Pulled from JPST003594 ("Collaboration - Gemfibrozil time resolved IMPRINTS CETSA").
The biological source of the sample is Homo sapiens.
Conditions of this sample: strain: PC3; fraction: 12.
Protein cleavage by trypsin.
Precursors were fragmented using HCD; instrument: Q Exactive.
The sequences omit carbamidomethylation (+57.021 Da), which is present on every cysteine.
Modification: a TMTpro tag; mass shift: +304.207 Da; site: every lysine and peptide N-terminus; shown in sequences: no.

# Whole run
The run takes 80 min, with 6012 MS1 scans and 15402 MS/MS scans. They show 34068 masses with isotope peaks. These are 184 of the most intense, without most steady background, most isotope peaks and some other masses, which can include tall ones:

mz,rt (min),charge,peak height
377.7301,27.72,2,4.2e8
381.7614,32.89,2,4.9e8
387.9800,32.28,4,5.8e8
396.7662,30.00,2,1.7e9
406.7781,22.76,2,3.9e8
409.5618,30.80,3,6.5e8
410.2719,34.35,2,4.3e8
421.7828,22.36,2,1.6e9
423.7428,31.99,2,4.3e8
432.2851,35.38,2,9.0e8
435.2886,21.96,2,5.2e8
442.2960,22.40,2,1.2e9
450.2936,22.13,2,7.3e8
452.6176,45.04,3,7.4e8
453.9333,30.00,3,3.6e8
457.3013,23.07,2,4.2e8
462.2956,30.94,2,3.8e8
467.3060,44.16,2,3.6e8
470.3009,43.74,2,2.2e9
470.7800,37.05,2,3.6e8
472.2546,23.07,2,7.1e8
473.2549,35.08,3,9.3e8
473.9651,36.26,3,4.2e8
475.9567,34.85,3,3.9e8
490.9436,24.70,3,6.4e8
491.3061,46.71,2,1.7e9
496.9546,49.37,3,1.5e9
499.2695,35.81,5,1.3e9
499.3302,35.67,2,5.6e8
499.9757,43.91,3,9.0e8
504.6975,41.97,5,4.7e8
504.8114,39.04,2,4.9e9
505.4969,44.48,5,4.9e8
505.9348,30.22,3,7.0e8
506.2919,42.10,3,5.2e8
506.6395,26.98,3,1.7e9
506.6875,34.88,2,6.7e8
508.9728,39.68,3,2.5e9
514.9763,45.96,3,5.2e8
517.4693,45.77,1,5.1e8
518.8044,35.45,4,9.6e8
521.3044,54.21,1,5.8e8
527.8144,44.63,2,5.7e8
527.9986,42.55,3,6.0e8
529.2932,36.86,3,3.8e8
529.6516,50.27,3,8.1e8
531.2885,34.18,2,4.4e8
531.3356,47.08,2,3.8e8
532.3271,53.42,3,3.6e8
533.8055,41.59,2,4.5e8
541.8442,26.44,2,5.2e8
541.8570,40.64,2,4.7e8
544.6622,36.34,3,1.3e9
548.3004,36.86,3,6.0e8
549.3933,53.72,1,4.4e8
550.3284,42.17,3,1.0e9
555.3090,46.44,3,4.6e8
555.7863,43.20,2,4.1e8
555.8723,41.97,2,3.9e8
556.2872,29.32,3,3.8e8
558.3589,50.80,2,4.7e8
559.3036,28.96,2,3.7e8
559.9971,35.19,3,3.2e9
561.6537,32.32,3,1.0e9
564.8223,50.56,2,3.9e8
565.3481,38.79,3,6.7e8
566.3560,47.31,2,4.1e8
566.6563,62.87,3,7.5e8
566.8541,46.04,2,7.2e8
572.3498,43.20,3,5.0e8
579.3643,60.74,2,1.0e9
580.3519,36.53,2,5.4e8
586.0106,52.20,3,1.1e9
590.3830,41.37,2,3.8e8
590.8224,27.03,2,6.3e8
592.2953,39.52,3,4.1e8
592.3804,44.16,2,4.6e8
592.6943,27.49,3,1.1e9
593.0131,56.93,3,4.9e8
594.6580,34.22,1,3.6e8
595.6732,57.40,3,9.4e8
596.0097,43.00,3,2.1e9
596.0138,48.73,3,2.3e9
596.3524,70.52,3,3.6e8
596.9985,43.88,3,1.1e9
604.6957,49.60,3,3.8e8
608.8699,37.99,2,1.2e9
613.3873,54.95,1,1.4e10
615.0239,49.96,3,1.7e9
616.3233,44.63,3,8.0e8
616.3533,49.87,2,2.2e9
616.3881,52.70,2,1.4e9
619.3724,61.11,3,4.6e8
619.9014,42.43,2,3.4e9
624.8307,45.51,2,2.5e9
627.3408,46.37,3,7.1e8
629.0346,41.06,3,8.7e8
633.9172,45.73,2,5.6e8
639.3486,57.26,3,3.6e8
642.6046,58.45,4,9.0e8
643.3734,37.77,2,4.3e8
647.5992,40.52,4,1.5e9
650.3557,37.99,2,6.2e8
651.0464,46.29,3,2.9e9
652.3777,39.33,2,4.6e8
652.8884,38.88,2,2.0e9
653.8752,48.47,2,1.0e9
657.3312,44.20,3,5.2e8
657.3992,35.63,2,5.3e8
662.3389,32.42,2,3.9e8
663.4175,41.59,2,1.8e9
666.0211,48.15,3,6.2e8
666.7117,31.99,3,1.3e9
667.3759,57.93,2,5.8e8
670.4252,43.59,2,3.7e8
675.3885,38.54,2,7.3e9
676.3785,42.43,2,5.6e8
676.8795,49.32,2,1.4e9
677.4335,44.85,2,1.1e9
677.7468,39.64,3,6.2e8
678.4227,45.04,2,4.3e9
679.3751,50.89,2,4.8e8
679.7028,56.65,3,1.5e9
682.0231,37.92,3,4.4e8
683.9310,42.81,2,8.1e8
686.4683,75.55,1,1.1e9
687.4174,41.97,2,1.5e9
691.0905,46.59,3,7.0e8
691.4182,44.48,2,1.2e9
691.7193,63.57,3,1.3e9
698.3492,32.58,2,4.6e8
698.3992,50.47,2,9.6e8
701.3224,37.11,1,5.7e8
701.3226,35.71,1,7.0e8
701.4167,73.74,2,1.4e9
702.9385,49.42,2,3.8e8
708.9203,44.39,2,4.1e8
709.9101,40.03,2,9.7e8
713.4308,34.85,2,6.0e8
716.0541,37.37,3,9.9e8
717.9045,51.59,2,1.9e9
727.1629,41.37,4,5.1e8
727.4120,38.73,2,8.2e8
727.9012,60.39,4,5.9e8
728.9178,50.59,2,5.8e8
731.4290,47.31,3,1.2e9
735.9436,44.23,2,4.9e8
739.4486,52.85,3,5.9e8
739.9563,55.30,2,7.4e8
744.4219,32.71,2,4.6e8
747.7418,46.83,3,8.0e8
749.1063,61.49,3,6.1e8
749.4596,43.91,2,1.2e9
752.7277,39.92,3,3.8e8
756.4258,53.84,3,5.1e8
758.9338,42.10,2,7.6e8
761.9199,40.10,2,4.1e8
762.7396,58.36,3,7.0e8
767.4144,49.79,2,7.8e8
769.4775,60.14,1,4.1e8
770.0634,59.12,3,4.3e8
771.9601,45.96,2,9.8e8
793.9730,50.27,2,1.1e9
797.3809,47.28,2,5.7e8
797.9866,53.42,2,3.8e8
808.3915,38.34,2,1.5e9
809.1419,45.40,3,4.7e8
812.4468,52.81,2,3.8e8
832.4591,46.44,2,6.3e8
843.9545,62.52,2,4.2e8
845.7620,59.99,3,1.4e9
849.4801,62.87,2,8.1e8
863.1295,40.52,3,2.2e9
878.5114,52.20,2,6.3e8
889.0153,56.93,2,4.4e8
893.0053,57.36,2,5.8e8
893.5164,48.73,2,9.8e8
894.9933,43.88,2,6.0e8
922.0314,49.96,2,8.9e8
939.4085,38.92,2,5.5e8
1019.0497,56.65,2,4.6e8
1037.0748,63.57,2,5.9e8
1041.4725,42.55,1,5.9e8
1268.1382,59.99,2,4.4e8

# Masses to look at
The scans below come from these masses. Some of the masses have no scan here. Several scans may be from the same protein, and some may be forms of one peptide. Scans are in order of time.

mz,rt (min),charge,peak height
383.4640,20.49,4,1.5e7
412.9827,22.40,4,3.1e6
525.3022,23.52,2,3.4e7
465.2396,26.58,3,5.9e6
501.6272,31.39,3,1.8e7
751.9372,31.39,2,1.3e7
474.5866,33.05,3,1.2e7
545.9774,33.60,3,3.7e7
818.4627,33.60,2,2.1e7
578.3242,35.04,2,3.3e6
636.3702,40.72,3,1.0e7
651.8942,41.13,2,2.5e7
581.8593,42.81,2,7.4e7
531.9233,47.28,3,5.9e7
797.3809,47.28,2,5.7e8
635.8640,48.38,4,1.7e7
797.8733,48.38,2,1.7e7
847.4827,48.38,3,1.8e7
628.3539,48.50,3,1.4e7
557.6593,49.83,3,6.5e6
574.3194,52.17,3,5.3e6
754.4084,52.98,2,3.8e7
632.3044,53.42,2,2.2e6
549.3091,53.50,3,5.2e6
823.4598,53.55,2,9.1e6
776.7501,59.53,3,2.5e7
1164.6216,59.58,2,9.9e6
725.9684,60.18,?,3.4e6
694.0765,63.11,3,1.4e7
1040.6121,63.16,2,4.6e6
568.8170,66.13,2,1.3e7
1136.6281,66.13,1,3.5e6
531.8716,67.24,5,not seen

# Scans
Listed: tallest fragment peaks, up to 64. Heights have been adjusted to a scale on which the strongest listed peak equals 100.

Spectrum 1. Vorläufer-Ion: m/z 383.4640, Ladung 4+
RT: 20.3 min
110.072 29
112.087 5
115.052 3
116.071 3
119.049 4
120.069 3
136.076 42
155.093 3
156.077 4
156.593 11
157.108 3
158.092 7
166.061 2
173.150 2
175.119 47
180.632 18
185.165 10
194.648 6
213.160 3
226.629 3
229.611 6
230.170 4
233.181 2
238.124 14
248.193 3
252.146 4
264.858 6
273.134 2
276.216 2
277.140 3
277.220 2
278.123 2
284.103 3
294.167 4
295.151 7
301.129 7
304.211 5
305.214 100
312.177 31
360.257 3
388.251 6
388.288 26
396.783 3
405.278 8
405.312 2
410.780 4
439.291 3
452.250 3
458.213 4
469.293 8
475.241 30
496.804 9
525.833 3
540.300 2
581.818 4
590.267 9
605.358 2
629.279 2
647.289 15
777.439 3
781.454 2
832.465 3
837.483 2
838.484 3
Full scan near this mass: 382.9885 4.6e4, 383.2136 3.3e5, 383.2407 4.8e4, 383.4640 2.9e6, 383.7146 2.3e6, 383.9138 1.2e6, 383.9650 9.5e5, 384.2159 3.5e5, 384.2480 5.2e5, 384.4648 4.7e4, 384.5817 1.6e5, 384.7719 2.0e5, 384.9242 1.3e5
Marked peaks:
175.119 y1
312.177 y2
156.593 y2++
475.241 y3
238.124 y3++
590.267 y4
647.289 y5
540.300 y6++
452.250 b1
157.108 y1-H2O
158.092 y1-NH3
294.167 y2-H2O
295.151 y2-NH3
458.213 y3-NH3
229.611 y3-NH3++
629.279 y5-H2O
273.134 internal YH-CO
301.129 internal YH
605.358 internal KGD
110.072 imm H
112.087 imm R-NH3
136.076 imm Y
305.214 cleaved tag
Assignment: M(ox)KGDYHR (99%)

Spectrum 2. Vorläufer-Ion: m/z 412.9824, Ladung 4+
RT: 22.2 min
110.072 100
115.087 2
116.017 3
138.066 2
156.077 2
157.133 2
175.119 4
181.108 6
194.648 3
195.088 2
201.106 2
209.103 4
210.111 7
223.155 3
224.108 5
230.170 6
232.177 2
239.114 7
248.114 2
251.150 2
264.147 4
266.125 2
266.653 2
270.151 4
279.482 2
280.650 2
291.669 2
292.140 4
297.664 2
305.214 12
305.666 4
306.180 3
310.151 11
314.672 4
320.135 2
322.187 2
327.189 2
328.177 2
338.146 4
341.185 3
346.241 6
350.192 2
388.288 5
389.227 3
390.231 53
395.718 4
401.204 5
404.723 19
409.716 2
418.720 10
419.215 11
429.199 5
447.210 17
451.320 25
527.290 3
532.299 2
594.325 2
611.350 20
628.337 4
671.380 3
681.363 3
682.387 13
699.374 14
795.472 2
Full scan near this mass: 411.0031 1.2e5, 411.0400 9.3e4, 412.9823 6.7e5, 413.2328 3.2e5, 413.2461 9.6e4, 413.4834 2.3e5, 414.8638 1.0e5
Marked peaks: nothing assigned
Assignment: unknown

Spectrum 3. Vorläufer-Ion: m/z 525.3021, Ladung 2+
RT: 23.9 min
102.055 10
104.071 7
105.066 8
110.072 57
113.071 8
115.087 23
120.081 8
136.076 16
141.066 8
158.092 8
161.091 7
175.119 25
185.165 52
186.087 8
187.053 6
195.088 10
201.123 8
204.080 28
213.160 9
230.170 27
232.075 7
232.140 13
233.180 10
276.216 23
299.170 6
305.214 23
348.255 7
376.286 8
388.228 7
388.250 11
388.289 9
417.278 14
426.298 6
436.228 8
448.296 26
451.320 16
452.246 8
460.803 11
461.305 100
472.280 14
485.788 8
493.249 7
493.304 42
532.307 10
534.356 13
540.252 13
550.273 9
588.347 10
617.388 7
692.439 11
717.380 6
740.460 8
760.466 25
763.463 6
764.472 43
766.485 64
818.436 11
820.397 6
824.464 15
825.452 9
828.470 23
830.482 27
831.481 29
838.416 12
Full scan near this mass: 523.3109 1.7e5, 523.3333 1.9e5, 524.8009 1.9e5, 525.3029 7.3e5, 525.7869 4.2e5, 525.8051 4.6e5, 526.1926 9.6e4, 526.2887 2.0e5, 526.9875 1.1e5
Marked peaks: nothing assigned
Assignment: no peptide assigned

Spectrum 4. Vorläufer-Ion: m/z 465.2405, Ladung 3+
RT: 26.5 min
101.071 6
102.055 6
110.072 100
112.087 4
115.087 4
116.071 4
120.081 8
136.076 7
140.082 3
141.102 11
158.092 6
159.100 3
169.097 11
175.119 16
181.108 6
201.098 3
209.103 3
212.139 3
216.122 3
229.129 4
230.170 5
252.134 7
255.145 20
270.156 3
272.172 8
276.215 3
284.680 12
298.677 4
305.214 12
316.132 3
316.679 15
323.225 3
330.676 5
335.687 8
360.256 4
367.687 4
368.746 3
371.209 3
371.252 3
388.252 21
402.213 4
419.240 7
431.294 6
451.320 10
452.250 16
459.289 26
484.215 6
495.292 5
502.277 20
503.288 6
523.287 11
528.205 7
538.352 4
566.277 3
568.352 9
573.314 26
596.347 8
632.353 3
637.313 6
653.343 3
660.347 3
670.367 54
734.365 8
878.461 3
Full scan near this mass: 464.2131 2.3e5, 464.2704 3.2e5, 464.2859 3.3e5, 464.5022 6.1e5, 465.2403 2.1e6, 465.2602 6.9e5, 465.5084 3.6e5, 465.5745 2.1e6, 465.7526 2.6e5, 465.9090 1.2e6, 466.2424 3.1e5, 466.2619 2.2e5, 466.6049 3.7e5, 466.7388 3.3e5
Marked peaks:
175.119 y1
272.172 y2
419.240 y3
566.277 y4
637.313 y5
734.365 y6
367.687 y6++
452.250 b1
523.287 b2
660.347 b3
330.676 b3++
158.092 y1-NH3
255.145 y2-NH3
402.213 y3-NH3
502.277 y4-CH4SO
573.314 y5-CH4SO
670.367 y6-CH4SO
335.687 y6-CH4SO++
878.461 y8-CH4SO
459.289 b2-CH4SO
596.347 b3-CH4SO
495.292 a2
632.353 a3
316.132 internal PAM(ox)
110.072 imm H
112.087 imm R-NH3
120.081 imm F
305.214 cleaved tag
Assignment: M(ox)AHPAM(ox)FPR (99%)

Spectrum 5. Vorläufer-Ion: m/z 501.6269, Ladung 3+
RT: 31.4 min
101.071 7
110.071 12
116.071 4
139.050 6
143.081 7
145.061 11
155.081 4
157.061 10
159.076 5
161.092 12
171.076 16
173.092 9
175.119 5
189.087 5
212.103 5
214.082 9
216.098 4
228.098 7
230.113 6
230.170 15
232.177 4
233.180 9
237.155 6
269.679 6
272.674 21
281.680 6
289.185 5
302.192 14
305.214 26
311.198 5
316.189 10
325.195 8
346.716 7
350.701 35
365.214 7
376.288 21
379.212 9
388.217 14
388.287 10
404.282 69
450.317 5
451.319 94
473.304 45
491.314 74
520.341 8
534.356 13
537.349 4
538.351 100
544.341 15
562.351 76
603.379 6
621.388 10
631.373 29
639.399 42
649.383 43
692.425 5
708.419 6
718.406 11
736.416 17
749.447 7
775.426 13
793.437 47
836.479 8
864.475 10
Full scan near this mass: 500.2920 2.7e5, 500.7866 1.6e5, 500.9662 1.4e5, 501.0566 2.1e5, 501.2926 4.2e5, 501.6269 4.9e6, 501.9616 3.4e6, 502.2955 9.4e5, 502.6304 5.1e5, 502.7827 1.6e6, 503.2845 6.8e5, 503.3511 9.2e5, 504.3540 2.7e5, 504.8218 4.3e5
Marked peaks:
451.319 y1
538.351 y2
269.679 y2++
639.399 y3
404.282 b1
491.314 b2
562.351 b3
649.383 b4
736.416 b5
793.437 b6
864.475 b7
520.341 y2-H2O
621.388 y3-H2O
311.198 y3-H2O++
692.425 y4-H2O
346.716 y4-H2O++
749.447 y5-H2O
836.479 y6-H2O
473.304 b2-H2O
544.341 b3-H2O
631.373 b4-H2O
718.406 b5-H2O
775.426 b6-H2O
376.288 a1
534.356 a3
708.419 a5
145.061 internal SG
155.081 internal AT-H2O
159.076 internal SA
161.092 internal TS-CO
171.076 internal TS-H2O
173.092 internal AT
189.087 internal TS
212.103 internal GAT-H2O
216.098 internal SGA
230.113 internal GAT
305.214 cleaved tag
Assignment: VSASSGATSK (99%)

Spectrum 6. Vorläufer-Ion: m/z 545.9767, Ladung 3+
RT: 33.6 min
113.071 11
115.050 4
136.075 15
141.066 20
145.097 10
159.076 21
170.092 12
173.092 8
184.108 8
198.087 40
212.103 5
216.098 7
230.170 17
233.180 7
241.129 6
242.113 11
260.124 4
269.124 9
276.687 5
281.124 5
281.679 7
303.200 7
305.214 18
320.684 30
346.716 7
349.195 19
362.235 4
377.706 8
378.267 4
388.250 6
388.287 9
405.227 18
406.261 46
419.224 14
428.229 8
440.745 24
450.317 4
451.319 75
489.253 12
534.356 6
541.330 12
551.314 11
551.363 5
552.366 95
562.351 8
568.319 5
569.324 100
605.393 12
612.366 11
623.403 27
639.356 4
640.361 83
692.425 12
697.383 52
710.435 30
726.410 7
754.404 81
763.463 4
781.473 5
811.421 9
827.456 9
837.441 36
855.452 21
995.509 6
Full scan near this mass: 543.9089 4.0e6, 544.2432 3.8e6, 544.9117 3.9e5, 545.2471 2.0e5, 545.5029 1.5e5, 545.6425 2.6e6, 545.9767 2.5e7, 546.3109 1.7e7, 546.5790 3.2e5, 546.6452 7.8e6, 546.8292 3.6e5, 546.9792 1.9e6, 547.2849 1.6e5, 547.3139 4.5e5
Marked peaks:
451.319 y1
552.366 y2
276.687 y2++
623.403 y3
710.435 y4
781.473 y5
406.261 b1
569.324 b2
640.361 b3
697.383 b4
754.404 b5
855.452 b6
534.356 y2-H2O
605.393 y3-H2O
303.200 y3-H2O++
692.425 y4-H2O
346.716 y4-H2O++
763.463 y5-H2O
551.314 b2-H2O
837.441 b6-H2O
995.509 b8-H2O
378.267 a1
541.330 a2
612.366 a3
726.410 a5
827.456 a6
115.050 internal GG
141.066 internal GT-H2O
145.097 internal TA-CO
159.076 internal GT
173.092 internal TA
198.087 internal GGT-H2O
216.098 internal GGT
242.113 internal TAS-H2O
260.124 internal TAS
136.075 imm Y
305.214 cleaved tag
Assignment: TYAGGTASATK (99%)

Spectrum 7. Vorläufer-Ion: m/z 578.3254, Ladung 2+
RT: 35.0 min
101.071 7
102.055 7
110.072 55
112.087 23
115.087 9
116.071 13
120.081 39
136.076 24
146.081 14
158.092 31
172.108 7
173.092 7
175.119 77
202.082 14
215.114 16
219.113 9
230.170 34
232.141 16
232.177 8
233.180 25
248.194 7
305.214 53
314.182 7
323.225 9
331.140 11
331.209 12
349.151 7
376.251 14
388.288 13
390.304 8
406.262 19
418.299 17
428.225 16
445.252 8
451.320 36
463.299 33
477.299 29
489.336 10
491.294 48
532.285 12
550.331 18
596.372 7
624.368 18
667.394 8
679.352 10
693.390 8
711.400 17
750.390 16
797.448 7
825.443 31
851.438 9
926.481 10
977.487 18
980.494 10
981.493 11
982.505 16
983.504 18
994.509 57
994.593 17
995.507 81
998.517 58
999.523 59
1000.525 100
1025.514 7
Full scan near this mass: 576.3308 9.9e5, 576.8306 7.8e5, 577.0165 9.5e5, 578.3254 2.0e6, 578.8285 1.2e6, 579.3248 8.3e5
Marked peaks:
175.119 y1
232.141 y2
331.209 y3
445.252 y4
532.285 y5
679.352 y6
750.390 y7
406.262 b1
477.299 b2
624.368 b3
711.400 b4
825.443 b5
158.092 y1-NH3
215.114 y2-NH3
314.182 y3-NH3
428.225 y4-NH3
693.390 b4-H2O
596.372 a3
797.448 a5
331.140 internal FSN-H2O
349.151 internal FSN
112.087 imm R-NH3
120.081 imm F
305.214 cleaved tag
Assignment: TAFSNVGR (99%)

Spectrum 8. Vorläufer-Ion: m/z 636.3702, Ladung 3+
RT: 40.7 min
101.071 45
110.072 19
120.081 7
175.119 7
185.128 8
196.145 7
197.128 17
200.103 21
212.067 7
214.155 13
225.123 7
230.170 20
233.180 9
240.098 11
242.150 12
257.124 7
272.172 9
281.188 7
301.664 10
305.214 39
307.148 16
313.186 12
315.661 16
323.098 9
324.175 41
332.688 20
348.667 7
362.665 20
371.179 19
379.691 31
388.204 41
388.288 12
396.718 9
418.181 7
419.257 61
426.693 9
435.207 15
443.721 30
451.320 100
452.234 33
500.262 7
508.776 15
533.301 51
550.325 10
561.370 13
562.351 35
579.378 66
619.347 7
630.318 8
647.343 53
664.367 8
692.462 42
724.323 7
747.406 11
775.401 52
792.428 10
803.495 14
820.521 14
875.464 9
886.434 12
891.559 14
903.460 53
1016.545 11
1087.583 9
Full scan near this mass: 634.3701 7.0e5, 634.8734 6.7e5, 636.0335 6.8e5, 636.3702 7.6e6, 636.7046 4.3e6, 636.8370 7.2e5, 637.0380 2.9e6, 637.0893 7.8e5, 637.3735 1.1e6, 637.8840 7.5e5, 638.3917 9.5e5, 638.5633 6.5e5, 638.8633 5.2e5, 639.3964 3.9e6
Marked peaks:
451.320 y1
579.378 y2
692.462 y3
820.521 y4
891.559 y5
419.257 b1
533.301 b2
647.343 b3
775.401 b4
903.460 b5
1016.545 b6
1087.583 b7
561.370 y2-H2O
562.351 y2-NH3
803.495 y4-NH3
630.318 b3-NH3
886.434 b5-NH3
619.347 a3
747.406 a4
875.464 a5
185.128 internal LA
200.103 internal AQ
214.155 internal QL-CO
242.150 internal QL
257.124 internal QQ
313.186 internal QLA
101.071 imm Q
305.214 cleaved tag
Assignment: NNNQQLAQLQK (99%)

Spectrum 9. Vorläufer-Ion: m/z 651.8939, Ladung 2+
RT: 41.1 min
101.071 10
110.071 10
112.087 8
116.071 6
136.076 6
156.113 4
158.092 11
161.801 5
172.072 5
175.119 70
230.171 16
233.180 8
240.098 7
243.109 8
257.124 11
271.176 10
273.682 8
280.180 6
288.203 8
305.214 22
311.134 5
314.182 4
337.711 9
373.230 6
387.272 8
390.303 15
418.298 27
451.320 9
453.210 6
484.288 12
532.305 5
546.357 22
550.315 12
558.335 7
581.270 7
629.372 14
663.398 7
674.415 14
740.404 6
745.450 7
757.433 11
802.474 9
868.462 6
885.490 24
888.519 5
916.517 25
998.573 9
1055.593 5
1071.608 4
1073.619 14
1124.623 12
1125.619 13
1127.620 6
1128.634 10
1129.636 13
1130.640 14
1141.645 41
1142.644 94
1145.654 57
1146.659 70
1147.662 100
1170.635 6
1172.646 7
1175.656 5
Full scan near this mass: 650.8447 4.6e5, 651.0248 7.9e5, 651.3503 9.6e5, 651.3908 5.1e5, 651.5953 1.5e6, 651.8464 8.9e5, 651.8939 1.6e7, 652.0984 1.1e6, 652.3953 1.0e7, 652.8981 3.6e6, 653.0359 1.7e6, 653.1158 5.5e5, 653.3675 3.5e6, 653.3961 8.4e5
Marked peaks:
175.119 y1
288.203 y2
387.272 y3
558.335 y5
629.372 y6
757.433 y7
885.490 y8
418.298 b1
546.357 b2
674.415 b3
745.450 b4
802.474 b5
916.517 b6
158.092 y1-NH3
271.176 y2-NH3
484.288 y4-NH3
740.404 y7-NH3
868.462 y8-NH3
390.303 a1
888.519 a6
243.109 internal AGN
257.124 internal QAG
101.071 imm Q
112.087 imm R-NH3
305.214 cleaved tag
Assignment: LQQAGNVLR (99%)

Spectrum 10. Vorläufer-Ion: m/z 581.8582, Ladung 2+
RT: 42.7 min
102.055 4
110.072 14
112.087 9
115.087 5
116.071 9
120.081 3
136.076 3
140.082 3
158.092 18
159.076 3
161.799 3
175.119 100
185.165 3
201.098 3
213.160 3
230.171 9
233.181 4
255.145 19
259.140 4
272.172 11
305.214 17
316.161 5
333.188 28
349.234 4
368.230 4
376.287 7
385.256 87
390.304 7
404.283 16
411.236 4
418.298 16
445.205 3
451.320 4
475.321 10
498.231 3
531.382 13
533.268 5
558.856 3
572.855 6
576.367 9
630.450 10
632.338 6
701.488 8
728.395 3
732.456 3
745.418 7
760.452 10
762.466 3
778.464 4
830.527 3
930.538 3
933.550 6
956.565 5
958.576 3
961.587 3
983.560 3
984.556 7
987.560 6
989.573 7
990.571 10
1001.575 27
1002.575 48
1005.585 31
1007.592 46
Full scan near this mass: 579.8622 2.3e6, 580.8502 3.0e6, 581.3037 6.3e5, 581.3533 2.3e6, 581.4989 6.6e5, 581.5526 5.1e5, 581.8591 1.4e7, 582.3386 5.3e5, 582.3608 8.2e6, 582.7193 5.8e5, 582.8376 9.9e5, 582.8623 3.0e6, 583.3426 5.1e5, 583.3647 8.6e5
Marked peaks:
175.119 y1
333.188 y3
533.268 y5
632.338 y6
745.418 y7
418.298 b1
531.382 b2
630.450 b3
701.488 b4
830.527 b5
158.092 y1-NH3
259.140 y2-NH3
316.161 y3-NH3
445.205 y4-NH3
728.395 y7-NH3
390.304 a1
572.855 p-H2O++
102.055 imm E
112.087 imm R-NH3
305.214 cleaved tag
Assignment: ILVAEGTR (99%)

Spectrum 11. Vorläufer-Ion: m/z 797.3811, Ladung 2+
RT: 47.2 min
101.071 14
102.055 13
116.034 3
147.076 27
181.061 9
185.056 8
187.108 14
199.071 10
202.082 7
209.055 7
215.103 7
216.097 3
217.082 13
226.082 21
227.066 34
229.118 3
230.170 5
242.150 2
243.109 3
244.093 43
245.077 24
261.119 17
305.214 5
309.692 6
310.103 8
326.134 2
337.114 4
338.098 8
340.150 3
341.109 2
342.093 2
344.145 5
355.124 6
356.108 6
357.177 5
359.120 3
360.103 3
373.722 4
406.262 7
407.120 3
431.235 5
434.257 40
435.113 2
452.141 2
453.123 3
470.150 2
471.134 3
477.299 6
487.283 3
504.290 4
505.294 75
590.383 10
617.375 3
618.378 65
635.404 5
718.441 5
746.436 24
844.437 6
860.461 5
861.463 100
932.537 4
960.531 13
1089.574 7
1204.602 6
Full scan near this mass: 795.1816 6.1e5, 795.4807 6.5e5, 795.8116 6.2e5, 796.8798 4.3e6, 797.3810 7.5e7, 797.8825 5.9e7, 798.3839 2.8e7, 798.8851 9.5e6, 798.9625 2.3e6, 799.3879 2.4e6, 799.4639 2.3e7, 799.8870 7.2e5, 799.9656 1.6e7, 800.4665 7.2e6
Marked peaks:
147.076 y1
261.119 y2
434.257 b1
505.294 b2
618.378 b3
746.436 b4
861.463 b5
960.531 b6
1089.574 b7
1204.602 b8
243.109 y2-H2O
244.093 y2-NH3
487.283 b2-H2O
844.437 b5-NH3
406.262 a1
477.299 a2
590.383 a3
718.441 a4
932.537 a6
187.108 internal DV-CO
215.103 internal DV
217.082 internal ED-CO
227.066 internal ED-H2O
229.118 internal VE
242.150 internal LQ
245.077 internal ED
326.134 internal DVE-H2O
341.109 internal DEN-H2O
344.145 internal DVE
357.177 internal LQD
359.120 internal DEN
101.071 imm Q
102.055 imm E
305.214 cleaved tag
Assignment: EALQDVEDENQ (99%)

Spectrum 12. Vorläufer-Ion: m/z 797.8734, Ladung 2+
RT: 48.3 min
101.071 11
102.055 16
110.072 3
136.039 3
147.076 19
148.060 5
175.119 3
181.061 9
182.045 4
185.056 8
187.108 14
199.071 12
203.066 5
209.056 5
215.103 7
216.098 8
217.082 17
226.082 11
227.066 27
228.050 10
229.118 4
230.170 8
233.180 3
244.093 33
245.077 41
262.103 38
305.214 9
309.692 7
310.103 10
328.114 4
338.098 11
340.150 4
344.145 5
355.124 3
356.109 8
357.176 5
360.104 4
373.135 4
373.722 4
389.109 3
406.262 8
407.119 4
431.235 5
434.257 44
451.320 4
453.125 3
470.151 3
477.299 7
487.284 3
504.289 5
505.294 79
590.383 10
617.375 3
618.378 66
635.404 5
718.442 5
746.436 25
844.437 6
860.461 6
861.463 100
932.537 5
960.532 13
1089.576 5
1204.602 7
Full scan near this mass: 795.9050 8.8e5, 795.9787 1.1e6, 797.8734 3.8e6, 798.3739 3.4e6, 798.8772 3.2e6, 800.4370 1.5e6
Compared with scan 11, the neutral mass is about 0.98 Da heavier. Shared peaks include scan 11's b2, b3, b4, b5, b6, b7, b8 and y1. Shifted by that mass: that scan's y2 to 262.103.
Marked peaks:
147.076 y1
262.103 y2
434.257 b1
505.294 b2
618.378 b3
746.436 b4
861.463 b5
960.532 b6
1089.576 b7
1204.602 b8
244.093 y2-H2O
245.077 y2-NH3
373.135 y3-H2O
487.284 b2-H2O
844.437 b5-NH3
406.262 a1
477.299 a2
590.383 a3
718.442 a4
932.537 a6
187.108 internal DV-CO
215.103 internal DV
229.118 internal VE
344.145 internal DVE
357.176 internal LQD
360.104 internal DEN(deam)
101.071 imm Q
102.055 imm E
305.214 cleaved tag
Assignment: EALQDVEDEN(deam)Q (70%) or EALQDVEDENQ(deam) (25%)
The peaks do not settle the modification site.

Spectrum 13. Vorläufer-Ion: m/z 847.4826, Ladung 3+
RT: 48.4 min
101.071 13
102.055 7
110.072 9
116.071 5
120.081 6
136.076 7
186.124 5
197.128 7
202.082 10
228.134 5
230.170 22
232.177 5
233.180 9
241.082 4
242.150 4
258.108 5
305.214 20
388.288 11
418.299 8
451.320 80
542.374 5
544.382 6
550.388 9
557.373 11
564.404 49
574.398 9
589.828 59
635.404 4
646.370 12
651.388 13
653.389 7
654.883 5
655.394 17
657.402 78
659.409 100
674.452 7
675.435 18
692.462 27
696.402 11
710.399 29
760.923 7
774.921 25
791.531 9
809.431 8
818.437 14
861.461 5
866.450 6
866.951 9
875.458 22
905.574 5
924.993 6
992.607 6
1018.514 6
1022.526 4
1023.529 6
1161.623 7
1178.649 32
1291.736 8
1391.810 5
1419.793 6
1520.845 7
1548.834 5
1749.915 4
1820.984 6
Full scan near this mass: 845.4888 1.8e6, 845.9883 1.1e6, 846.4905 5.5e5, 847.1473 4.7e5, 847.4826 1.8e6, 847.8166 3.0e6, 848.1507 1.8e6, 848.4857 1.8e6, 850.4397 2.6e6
Marked peaks:
451.320 y1
564.404 y2
692.462 y3
791.531 y4
905.574 y5
992.607 y6
418.299 b1
574.398 b2
1178.649 b7
589.828 b7++
1291.736 b8
646.370 b8++
1419.793 b9
710.399 b9++
1548.834 b10
774.921 b10++
818.437 b11++
1749.915 b12
875.458 b12++
924.993 b13++
674.452 y3-H2O
675.435 y3-NH3
557.373 b2-NH3
1161.623 b7-NH3
809.431 b11-H2O++
866.450 b12-H2O++
866.951 b12-NH3++
1520.845 a10
202.082 internal SN
228.134 internal VQ
242.150 internal LQ
258.108 internal QE
101.071 imm Q
102.055 imm E
136.076 imm Y
305.214 cleaved tag
Assignment: LRPQTYDLQESNVQLK (99%)

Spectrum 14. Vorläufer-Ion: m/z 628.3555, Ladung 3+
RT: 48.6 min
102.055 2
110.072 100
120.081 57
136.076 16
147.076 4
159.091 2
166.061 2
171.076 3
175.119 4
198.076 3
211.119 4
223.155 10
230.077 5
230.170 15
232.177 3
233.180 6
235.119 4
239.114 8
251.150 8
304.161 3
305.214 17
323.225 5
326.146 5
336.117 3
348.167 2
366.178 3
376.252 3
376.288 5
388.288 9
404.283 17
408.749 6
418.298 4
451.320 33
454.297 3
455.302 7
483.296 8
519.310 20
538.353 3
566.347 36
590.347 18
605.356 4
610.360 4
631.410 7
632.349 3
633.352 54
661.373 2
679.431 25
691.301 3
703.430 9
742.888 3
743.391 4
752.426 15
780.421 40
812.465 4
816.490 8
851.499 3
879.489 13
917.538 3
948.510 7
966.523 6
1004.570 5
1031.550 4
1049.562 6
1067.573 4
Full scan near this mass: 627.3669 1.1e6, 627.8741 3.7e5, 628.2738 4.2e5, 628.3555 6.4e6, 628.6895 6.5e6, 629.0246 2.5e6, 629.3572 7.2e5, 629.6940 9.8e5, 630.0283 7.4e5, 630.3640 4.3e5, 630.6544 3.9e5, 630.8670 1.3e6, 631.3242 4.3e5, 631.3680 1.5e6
Marked peaks:
451.320 y1
566.347 y2
679.431 y3
816.490 y4
408.749 y4++
917.538 y5
1004.570 y6
404.283 b1
519.310 b2
633.352 b3
780.421 b4
879.489 b5
966.523 b6
1067.573 b7
948.510 b6-H2O
1049.562 b7-H2O
376.288 a1
605.356 a3
752.426 a4
851.499 a5
211.119 internal TH-CO
223.155 internal HL-CO
230.077 internal DN
239.114 internal TH
251.150 internal HL
326.146 internal STH
366.178 internal HLD
110.072 imm H
120.081 imm F
305.214 cleaved tag
Assignment: VDNFVSTHLDK (99%)

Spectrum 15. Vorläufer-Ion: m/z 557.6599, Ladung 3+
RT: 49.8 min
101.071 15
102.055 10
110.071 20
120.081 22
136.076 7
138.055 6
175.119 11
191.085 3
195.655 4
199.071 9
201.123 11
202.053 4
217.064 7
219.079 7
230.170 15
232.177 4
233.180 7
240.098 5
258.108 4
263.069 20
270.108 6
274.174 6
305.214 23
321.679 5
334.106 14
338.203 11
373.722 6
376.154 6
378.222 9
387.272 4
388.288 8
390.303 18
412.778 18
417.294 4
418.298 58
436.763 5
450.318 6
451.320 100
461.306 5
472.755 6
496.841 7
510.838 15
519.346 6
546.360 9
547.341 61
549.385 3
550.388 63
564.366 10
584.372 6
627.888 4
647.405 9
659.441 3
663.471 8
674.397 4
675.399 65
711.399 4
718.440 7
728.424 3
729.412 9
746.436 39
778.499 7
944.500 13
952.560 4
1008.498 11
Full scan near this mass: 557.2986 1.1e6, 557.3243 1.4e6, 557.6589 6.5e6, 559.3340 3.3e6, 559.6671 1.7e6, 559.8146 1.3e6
Marked peaks:
451.320 y1
550.388 y2
663.471 y3
778.499 y4
418.298 b1
547.341 b2
675.399 b3
746.436 b4
1008.498 b6
728.424 b4-H2O
729.412 b4-NH3
944.500 b6-CH4SO
390.303 a1
519.346 a2
647.405 a3
718.440 a4
191.085 internal AM(ox)-CO
219.079 internal AM(ox)
240.098 internal EQ-H2O
258.108 internal EQ
263.069 internal M(ox)D
334.106 internal AM(ox)D
376.154 internal M(ox)DL
101.071 imm Q
102.055 imm E
305.214 cleaved tag
Assignment: IEQAM(ox)DLVK (99%)

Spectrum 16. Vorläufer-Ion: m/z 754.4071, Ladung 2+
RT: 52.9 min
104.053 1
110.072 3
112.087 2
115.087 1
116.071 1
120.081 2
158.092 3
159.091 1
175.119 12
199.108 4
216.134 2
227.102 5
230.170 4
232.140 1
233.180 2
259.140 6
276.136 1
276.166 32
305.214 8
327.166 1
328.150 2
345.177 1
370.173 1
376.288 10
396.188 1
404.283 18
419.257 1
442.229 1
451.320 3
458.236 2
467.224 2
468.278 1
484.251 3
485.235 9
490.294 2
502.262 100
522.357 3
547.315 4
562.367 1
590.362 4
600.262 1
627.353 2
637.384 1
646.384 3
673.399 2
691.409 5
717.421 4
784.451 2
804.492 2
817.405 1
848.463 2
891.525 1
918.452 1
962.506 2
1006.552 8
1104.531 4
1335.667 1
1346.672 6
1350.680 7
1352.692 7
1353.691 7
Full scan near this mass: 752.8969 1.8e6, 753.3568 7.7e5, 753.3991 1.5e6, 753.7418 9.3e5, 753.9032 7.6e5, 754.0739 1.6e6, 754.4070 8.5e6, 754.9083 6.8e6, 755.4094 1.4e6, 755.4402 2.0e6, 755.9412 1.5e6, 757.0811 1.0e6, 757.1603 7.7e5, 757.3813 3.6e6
Marked peaks:
175.119 y1
276.166 y2
502.262 y4
817.405 y7
918.452 y8
1104.531 y9
404.283 b1
590.362 b2
691.409 b3
804.492 b4
891.525 b5
1006.552 b6
158.092 y1-NH3
259.140 y2-NH3
484.251 y4-H2O
485.235 y4-NH3
600.262 y5-NH3
673.399 b3-H2O
376.288 a1
562.367 a2
199.108 internal PE-CO
227.102 internal PE
328.150 internal PET
112.087 imm R-NH3
159.091 imm W
305.214 cleaved tag
Assignment: VWTLSDPETR (99%)

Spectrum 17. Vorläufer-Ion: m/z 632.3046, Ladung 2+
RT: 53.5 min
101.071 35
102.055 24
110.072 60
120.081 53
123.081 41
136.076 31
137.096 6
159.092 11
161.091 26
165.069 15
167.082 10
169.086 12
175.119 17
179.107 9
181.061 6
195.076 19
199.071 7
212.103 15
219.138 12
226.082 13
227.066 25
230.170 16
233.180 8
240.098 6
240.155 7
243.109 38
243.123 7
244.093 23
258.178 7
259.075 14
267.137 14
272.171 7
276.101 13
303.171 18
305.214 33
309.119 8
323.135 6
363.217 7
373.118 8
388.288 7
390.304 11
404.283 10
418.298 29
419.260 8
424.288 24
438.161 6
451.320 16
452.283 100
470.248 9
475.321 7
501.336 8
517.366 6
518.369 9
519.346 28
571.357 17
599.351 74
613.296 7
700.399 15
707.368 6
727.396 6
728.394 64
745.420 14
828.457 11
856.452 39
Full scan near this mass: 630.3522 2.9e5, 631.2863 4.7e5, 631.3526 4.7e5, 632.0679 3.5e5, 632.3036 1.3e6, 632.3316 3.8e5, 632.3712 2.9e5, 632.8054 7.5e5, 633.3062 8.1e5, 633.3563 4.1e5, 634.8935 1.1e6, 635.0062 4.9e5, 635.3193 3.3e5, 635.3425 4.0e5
Marked peaks:
452.283 b1
599.351 b2
728.394 b3
856.452 b4
243.109 y2-H2O
244.093 y2-NH3
424.288 a1
571.357 a2
700.399 a3
828.457 a4
101.071 imm Q
102.055 imm E
120.081 imm F
305.214 cleaved tag
Assignment: FFEQM(ox)QN (90%)

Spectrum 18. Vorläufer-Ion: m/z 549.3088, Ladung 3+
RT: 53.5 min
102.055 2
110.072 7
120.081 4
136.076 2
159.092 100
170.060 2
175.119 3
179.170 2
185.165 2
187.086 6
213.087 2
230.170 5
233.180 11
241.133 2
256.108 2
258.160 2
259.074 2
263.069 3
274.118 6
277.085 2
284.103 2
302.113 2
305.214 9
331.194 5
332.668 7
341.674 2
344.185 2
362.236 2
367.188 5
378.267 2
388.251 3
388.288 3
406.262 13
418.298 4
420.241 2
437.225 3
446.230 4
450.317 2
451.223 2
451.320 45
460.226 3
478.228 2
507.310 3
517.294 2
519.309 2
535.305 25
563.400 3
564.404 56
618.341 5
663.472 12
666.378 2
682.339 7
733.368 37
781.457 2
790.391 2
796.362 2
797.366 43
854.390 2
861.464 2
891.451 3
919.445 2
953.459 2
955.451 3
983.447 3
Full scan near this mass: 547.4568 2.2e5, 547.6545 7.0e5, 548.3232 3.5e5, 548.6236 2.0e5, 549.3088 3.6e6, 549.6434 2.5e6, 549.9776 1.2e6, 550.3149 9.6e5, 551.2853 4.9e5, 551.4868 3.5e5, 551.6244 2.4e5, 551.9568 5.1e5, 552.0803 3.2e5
Marked peaks:
451.320 y1
564.404 y2
663.472 y3
406.262 b1
535.305 b2
682.339 b3
797.366 b4
983.447 b5
517.294 b2-H2O
618.341 b3-CH4SO
733.368 b4-CH4SO
919.445 b5-CH4SO
378.267 a1
507.310 a2
955.451 a5
259.074 internal EM(ox)-H2O
263.069 internal M(ox)D
274.118 internal DW-CO
277.085 internal EM(ox)
302.113 internal DW
102.055 imm E
159.092 imm W
305.214 cleaved tag
Assignment: TEM(ox)DWVLK (99%)

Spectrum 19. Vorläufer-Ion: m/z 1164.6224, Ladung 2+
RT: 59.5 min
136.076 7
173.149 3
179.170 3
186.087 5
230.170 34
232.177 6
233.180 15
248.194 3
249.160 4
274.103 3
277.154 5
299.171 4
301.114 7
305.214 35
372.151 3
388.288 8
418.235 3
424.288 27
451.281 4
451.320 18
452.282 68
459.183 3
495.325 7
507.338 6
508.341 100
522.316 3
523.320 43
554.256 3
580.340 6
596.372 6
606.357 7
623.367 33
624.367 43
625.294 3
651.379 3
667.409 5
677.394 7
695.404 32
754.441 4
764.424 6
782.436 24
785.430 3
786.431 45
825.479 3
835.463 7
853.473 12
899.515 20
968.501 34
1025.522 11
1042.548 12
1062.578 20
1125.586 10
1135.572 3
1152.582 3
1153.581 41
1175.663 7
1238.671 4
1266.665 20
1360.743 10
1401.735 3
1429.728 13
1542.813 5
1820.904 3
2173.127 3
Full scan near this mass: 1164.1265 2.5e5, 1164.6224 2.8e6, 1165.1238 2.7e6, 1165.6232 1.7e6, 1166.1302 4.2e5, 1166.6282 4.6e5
Marked peaks:
451.320 y1
508.341 y2
623.367 y3
786.431 y4
899.515 y5
1062.578 y6
1175.663 y7
1360.743 y9
452.282 b1
523.320 b2
624.367 b3
695.404 b4
782.436 b5
853.473 b6
968.501 b7
1025.522 b8
1153.581 b9
1266.665 b10
1429.728 b11
1542.813 b12
1820.904 b14
606.357 b3-H2O
677.394 b4-H2O
764.424 b5-H2O
835.463 b6-H2O
1135.572 b9-H2O
424.288 a1
495.325 a2
596.372 a3
667.409 a4
754.441 a5
825.479 a6
1125.586 a9
1238.671 a10
1401.735 a11
186.087 internal GQ
249.160 internal IY-CO
274.103 internal SAD
277.154 internal IY
299.171 internal GQI
301.114 internal DGQ
372.151 internal ADGQ
136.076 imm Y
305.214 cleaved tag
Assignment: FATASADGQIYIYDGK (99%)

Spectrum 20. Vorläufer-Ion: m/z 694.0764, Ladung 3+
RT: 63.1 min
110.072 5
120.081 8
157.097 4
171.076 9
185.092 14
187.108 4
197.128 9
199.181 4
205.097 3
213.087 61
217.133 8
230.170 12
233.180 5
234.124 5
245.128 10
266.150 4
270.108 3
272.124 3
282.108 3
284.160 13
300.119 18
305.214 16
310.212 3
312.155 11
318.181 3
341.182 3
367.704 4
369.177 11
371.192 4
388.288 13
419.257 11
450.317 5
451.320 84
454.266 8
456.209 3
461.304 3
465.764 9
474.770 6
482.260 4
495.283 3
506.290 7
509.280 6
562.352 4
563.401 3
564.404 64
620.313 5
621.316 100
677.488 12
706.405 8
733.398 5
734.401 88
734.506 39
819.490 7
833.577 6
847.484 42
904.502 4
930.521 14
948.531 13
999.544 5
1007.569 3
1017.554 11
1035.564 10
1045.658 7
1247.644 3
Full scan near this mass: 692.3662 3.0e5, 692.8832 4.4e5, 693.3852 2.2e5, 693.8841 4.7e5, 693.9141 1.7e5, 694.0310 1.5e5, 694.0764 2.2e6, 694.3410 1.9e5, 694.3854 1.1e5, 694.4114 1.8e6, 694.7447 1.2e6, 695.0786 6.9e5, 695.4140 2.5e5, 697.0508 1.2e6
Marked peaks:
451.320 y1
564.404 y2
677.488 y3
734.506 y4
833.577 y5
1045.658 y7
419.257 b1
506.290 b2
621.316 b3
734.401 b4
847.484 b5
948.531 b6
1035.564 b7
1247.644 b9
930.521 b6-H2O
1017.554 b7-H2O
706.405 a4
819.490 a5
1007.569 a7
157.097 internal VG
185.092 internal SP
213.087 internal PD
272.124 internal DVG
282.108 internal SPD-H2O
300.119 internal SPD
312.155 internal PDV
369.177 internal PDVG
482.260 internal PDVGL
305.214 cleaved tag
Assignment: NSDLLTSPDVGLLK (99%)

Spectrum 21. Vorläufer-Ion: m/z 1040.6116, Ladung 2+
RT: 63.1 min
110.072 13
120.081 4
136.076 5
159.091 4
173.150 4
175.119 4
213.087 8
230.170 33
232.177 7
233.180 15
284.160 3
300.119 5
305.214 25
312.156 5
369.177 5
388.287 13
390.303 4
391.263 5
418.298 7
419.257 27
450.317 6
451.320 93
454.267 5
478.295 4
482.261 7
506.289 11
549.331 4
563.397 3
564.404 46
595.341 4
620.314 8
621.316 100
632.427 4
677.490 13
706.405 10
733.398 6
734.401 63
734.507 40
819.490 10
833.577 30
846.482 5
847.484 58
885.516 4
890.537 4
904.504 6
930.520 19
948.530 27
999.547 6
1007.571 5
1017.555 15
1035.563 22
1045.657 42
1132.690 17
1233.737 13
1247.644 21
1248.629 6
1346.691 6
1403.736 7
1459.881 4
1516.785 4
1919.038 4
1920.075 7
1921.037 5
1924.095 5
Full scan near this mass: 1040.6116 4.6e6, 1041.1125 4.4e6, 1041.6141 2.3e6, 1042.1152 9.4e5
The same neutral mass as scan 20, in a different charge state and at about the same time. Shared peaks include scan 20's b7, b9, y1, y2, y3, y4, y5 and y7.
Marked peaks:
451.320 y1
564.404 y2
677.490 y3
734.507 y4
833.577 y5
1045.657 y7
1132.690 y8
1233.737 y9
419.257 b1
506.289 b2
621.316 b3
734.401 b4
847.484 b5
948.530 b6
1035.563 b7
1247.644 b9
1403.736 b11
930.520 b6-H2O
1017.555 b7-H2O
391.263 a1
478.295 a2
706.405 a4
819.490 a5
1007.571 a7
213.087 internal PD
300.119 internal SPD
312.156 internal PDV
369.177 internal PDVG
482.261 internal PDVGL
595.341 internal PDVGLL
305.214 cleaved tag
Assignment: NSDLLTSPDVGLLK (99%)

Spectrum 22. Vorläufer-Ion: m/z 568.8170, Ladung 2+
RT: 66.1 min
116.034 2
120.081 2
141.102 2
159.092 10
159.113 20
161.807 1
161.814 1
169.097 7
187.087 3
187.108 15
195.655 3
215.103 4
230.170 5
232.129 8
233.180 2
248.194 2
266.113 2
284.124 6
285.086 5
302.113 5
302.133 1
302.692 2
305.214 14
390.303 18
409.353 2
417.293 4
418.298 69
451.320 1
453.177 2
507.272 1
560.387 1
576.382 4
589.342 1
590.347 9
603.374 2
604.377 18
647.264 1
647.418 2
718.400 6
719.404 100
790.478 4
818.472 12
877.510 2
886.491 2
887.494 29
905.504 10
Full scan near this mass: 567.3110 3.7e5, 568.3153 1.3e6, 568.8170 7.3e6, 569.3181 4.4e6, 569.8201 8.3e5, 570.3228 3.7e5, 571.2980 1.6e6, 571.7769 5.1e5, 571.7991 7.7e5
Marked peaks:
232.129 y2
418.298 b1
604.377 b2
719.404 b3
818.472 b4
905.504 b5
116.034 y1-NH3
215.103 y2-NH3
302.133 y3-NH3
887.494 b5-H2O
390.303 a1
576.382 a2
790.478 a4
877.510 a5
159.113 internal VS-CO
169.097 internal VS-H2O
187.108 internal VS
302.113 internal WD
159.092 imm W
305.214 cleaved tag
Assignment: IWDVSVN (95%)

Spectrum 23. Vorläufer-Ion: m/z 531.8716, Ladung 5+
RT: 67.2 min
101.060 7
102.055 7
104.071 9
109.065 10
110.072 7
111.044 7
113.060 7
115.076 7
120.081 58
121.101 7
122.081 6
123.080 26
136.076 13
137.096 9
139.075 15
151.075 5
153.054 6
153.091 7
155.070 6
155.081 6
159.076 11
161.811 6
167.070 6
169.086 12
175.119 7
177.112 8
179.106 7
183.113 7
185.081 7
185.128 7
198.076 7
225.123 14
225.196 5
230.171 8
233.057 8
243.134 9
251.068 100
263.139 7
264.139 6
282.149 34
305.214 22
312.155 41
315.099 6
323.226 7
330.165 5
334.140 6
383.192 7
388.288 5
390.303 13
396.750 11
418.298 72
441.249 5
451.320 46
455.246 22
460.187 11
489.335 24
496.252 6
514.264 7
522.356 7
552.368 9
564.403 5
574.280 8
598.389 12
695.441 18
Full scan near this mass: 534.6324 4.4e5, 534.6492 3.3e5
Marked peaks:
451.320 y1
598.389 y2
695.441 y3
396.750 y4++
418.298 b1
489.335 b2
390.303 a1
334.140 internal FEG
102.055 imm E
120.081 imm F
305.214 cleaved tag
Assignment: LATGSDDNCAAFFEGPPFK at M+3 (70%) or something unlisted (30%)

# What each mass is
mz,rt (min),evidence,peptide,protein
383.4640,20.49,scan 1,M(ox)KGDYHR,YWHAE
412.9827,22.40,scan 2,unknown,-
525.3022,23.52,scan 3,unknown,-
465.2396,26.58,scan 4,M(ox)AHPAM(ox)FPR,TSC22D1
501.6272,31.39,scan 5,VSASSGATSK,CAST
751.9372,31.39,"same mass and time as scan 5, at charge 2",VSASSGATSK,CAST
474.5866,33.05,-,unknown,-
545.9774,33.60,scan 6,TYAGGTASATK,CAST
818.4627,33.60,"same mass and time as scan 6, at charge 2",TYAGGTASATK,CAST
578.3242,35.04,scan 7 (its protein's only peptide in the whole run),TAFSNVGR,MTIF3 (rests on one peptide)
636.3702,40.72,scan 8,NNNQQLAQLQK,NCKAP1
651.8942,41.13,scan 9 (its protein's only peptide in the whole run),LQQAGNVLR,C19orf25 (rests on one peptide)
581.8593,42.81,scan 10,ILVAEGTR,DLAT
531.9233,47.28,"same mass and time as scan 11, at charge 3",EALQDVEDENQ,YWHAE
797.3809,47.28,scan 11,EALQDVEDENQ,YWHAE
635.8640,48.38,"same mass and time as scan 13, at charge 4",LRPQTYDLQESNVQLK,SEPTIN8
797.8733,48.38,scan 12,EALQDVEDEN(deam)Q (site uncertain),YWHAE
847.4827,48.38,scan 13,LRPQTYDLQESNVQLK,SEPTIN8
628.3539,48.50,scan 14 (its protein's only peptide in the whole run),VDNFVSTHLDK,BOD1 (rests on one peptide)
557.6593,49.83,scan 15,IEQAM(ox)DLVK,TSC22D1 (or a close relative)
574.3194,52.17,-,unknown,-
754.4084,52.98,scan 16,VWTLSDPETR,WDR1
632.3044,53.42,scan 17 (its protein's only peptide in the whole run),FFEQM(ox)QN,APP (rests on one peptide)
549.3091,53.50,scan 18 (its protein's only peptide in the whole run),TEM(ox)DWVLK,HNRNPF (rests on one peptide)
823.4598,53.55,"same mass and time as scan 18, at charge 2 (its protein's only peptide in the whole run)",TEM(ox)DWVLK,HNRNPF (rests on one peptide)
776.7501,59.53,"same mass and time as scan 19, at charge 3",FATASADGQIYIYDGK,WDR1
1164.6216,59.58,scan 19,FATASADGQIYIYDGK,WDR1
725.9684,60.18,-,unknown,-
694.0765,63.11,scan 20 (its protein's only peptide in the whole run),NSDLLTSPDVGLLK,JUN (rests on one peptide)
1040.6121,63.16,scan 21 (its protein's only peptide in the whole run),NSDLLTSPDVGLLK,JUN (rests on one peptide)
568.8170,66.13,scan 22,IWDVSVN,WDR1
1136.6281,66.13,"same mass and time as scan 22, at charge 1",IWDVSVN,WDR1
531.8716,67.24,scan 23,LATGSDDNCAAFFEGPPFK at M+3 (uncertain),"WDR1, if the peptide is right"

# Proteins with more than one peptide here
- Scans 1, 11 and 12: 2 peptides of 14-3-3 protein epsilon (YWHAE, P62258). These scans cover residues 124-130 and 245-255 of its 255 residues.
- Scans 4 and 15: 2 peptides of TSC22 domain family protein 1 (TSC22D1, Q15714). These scans cover residues 22-30 and 984-992 of its 1073 residues. 1 of the peptides could also come from a close relative.
- Scans 5 and 6: 2 peptides of Isoform 5 of Calpastatin (CAST, P20810-5). These scans cover residues 60-80 of its 756 residues.
- Scans 16, 19 and 22: 3 peptides of WD repeat-containing protein 1 (WDR1, O75083). These scans cover residues 204-219, 260-266 and 558-567 of its 606 residues. Scan 23 may belong here too.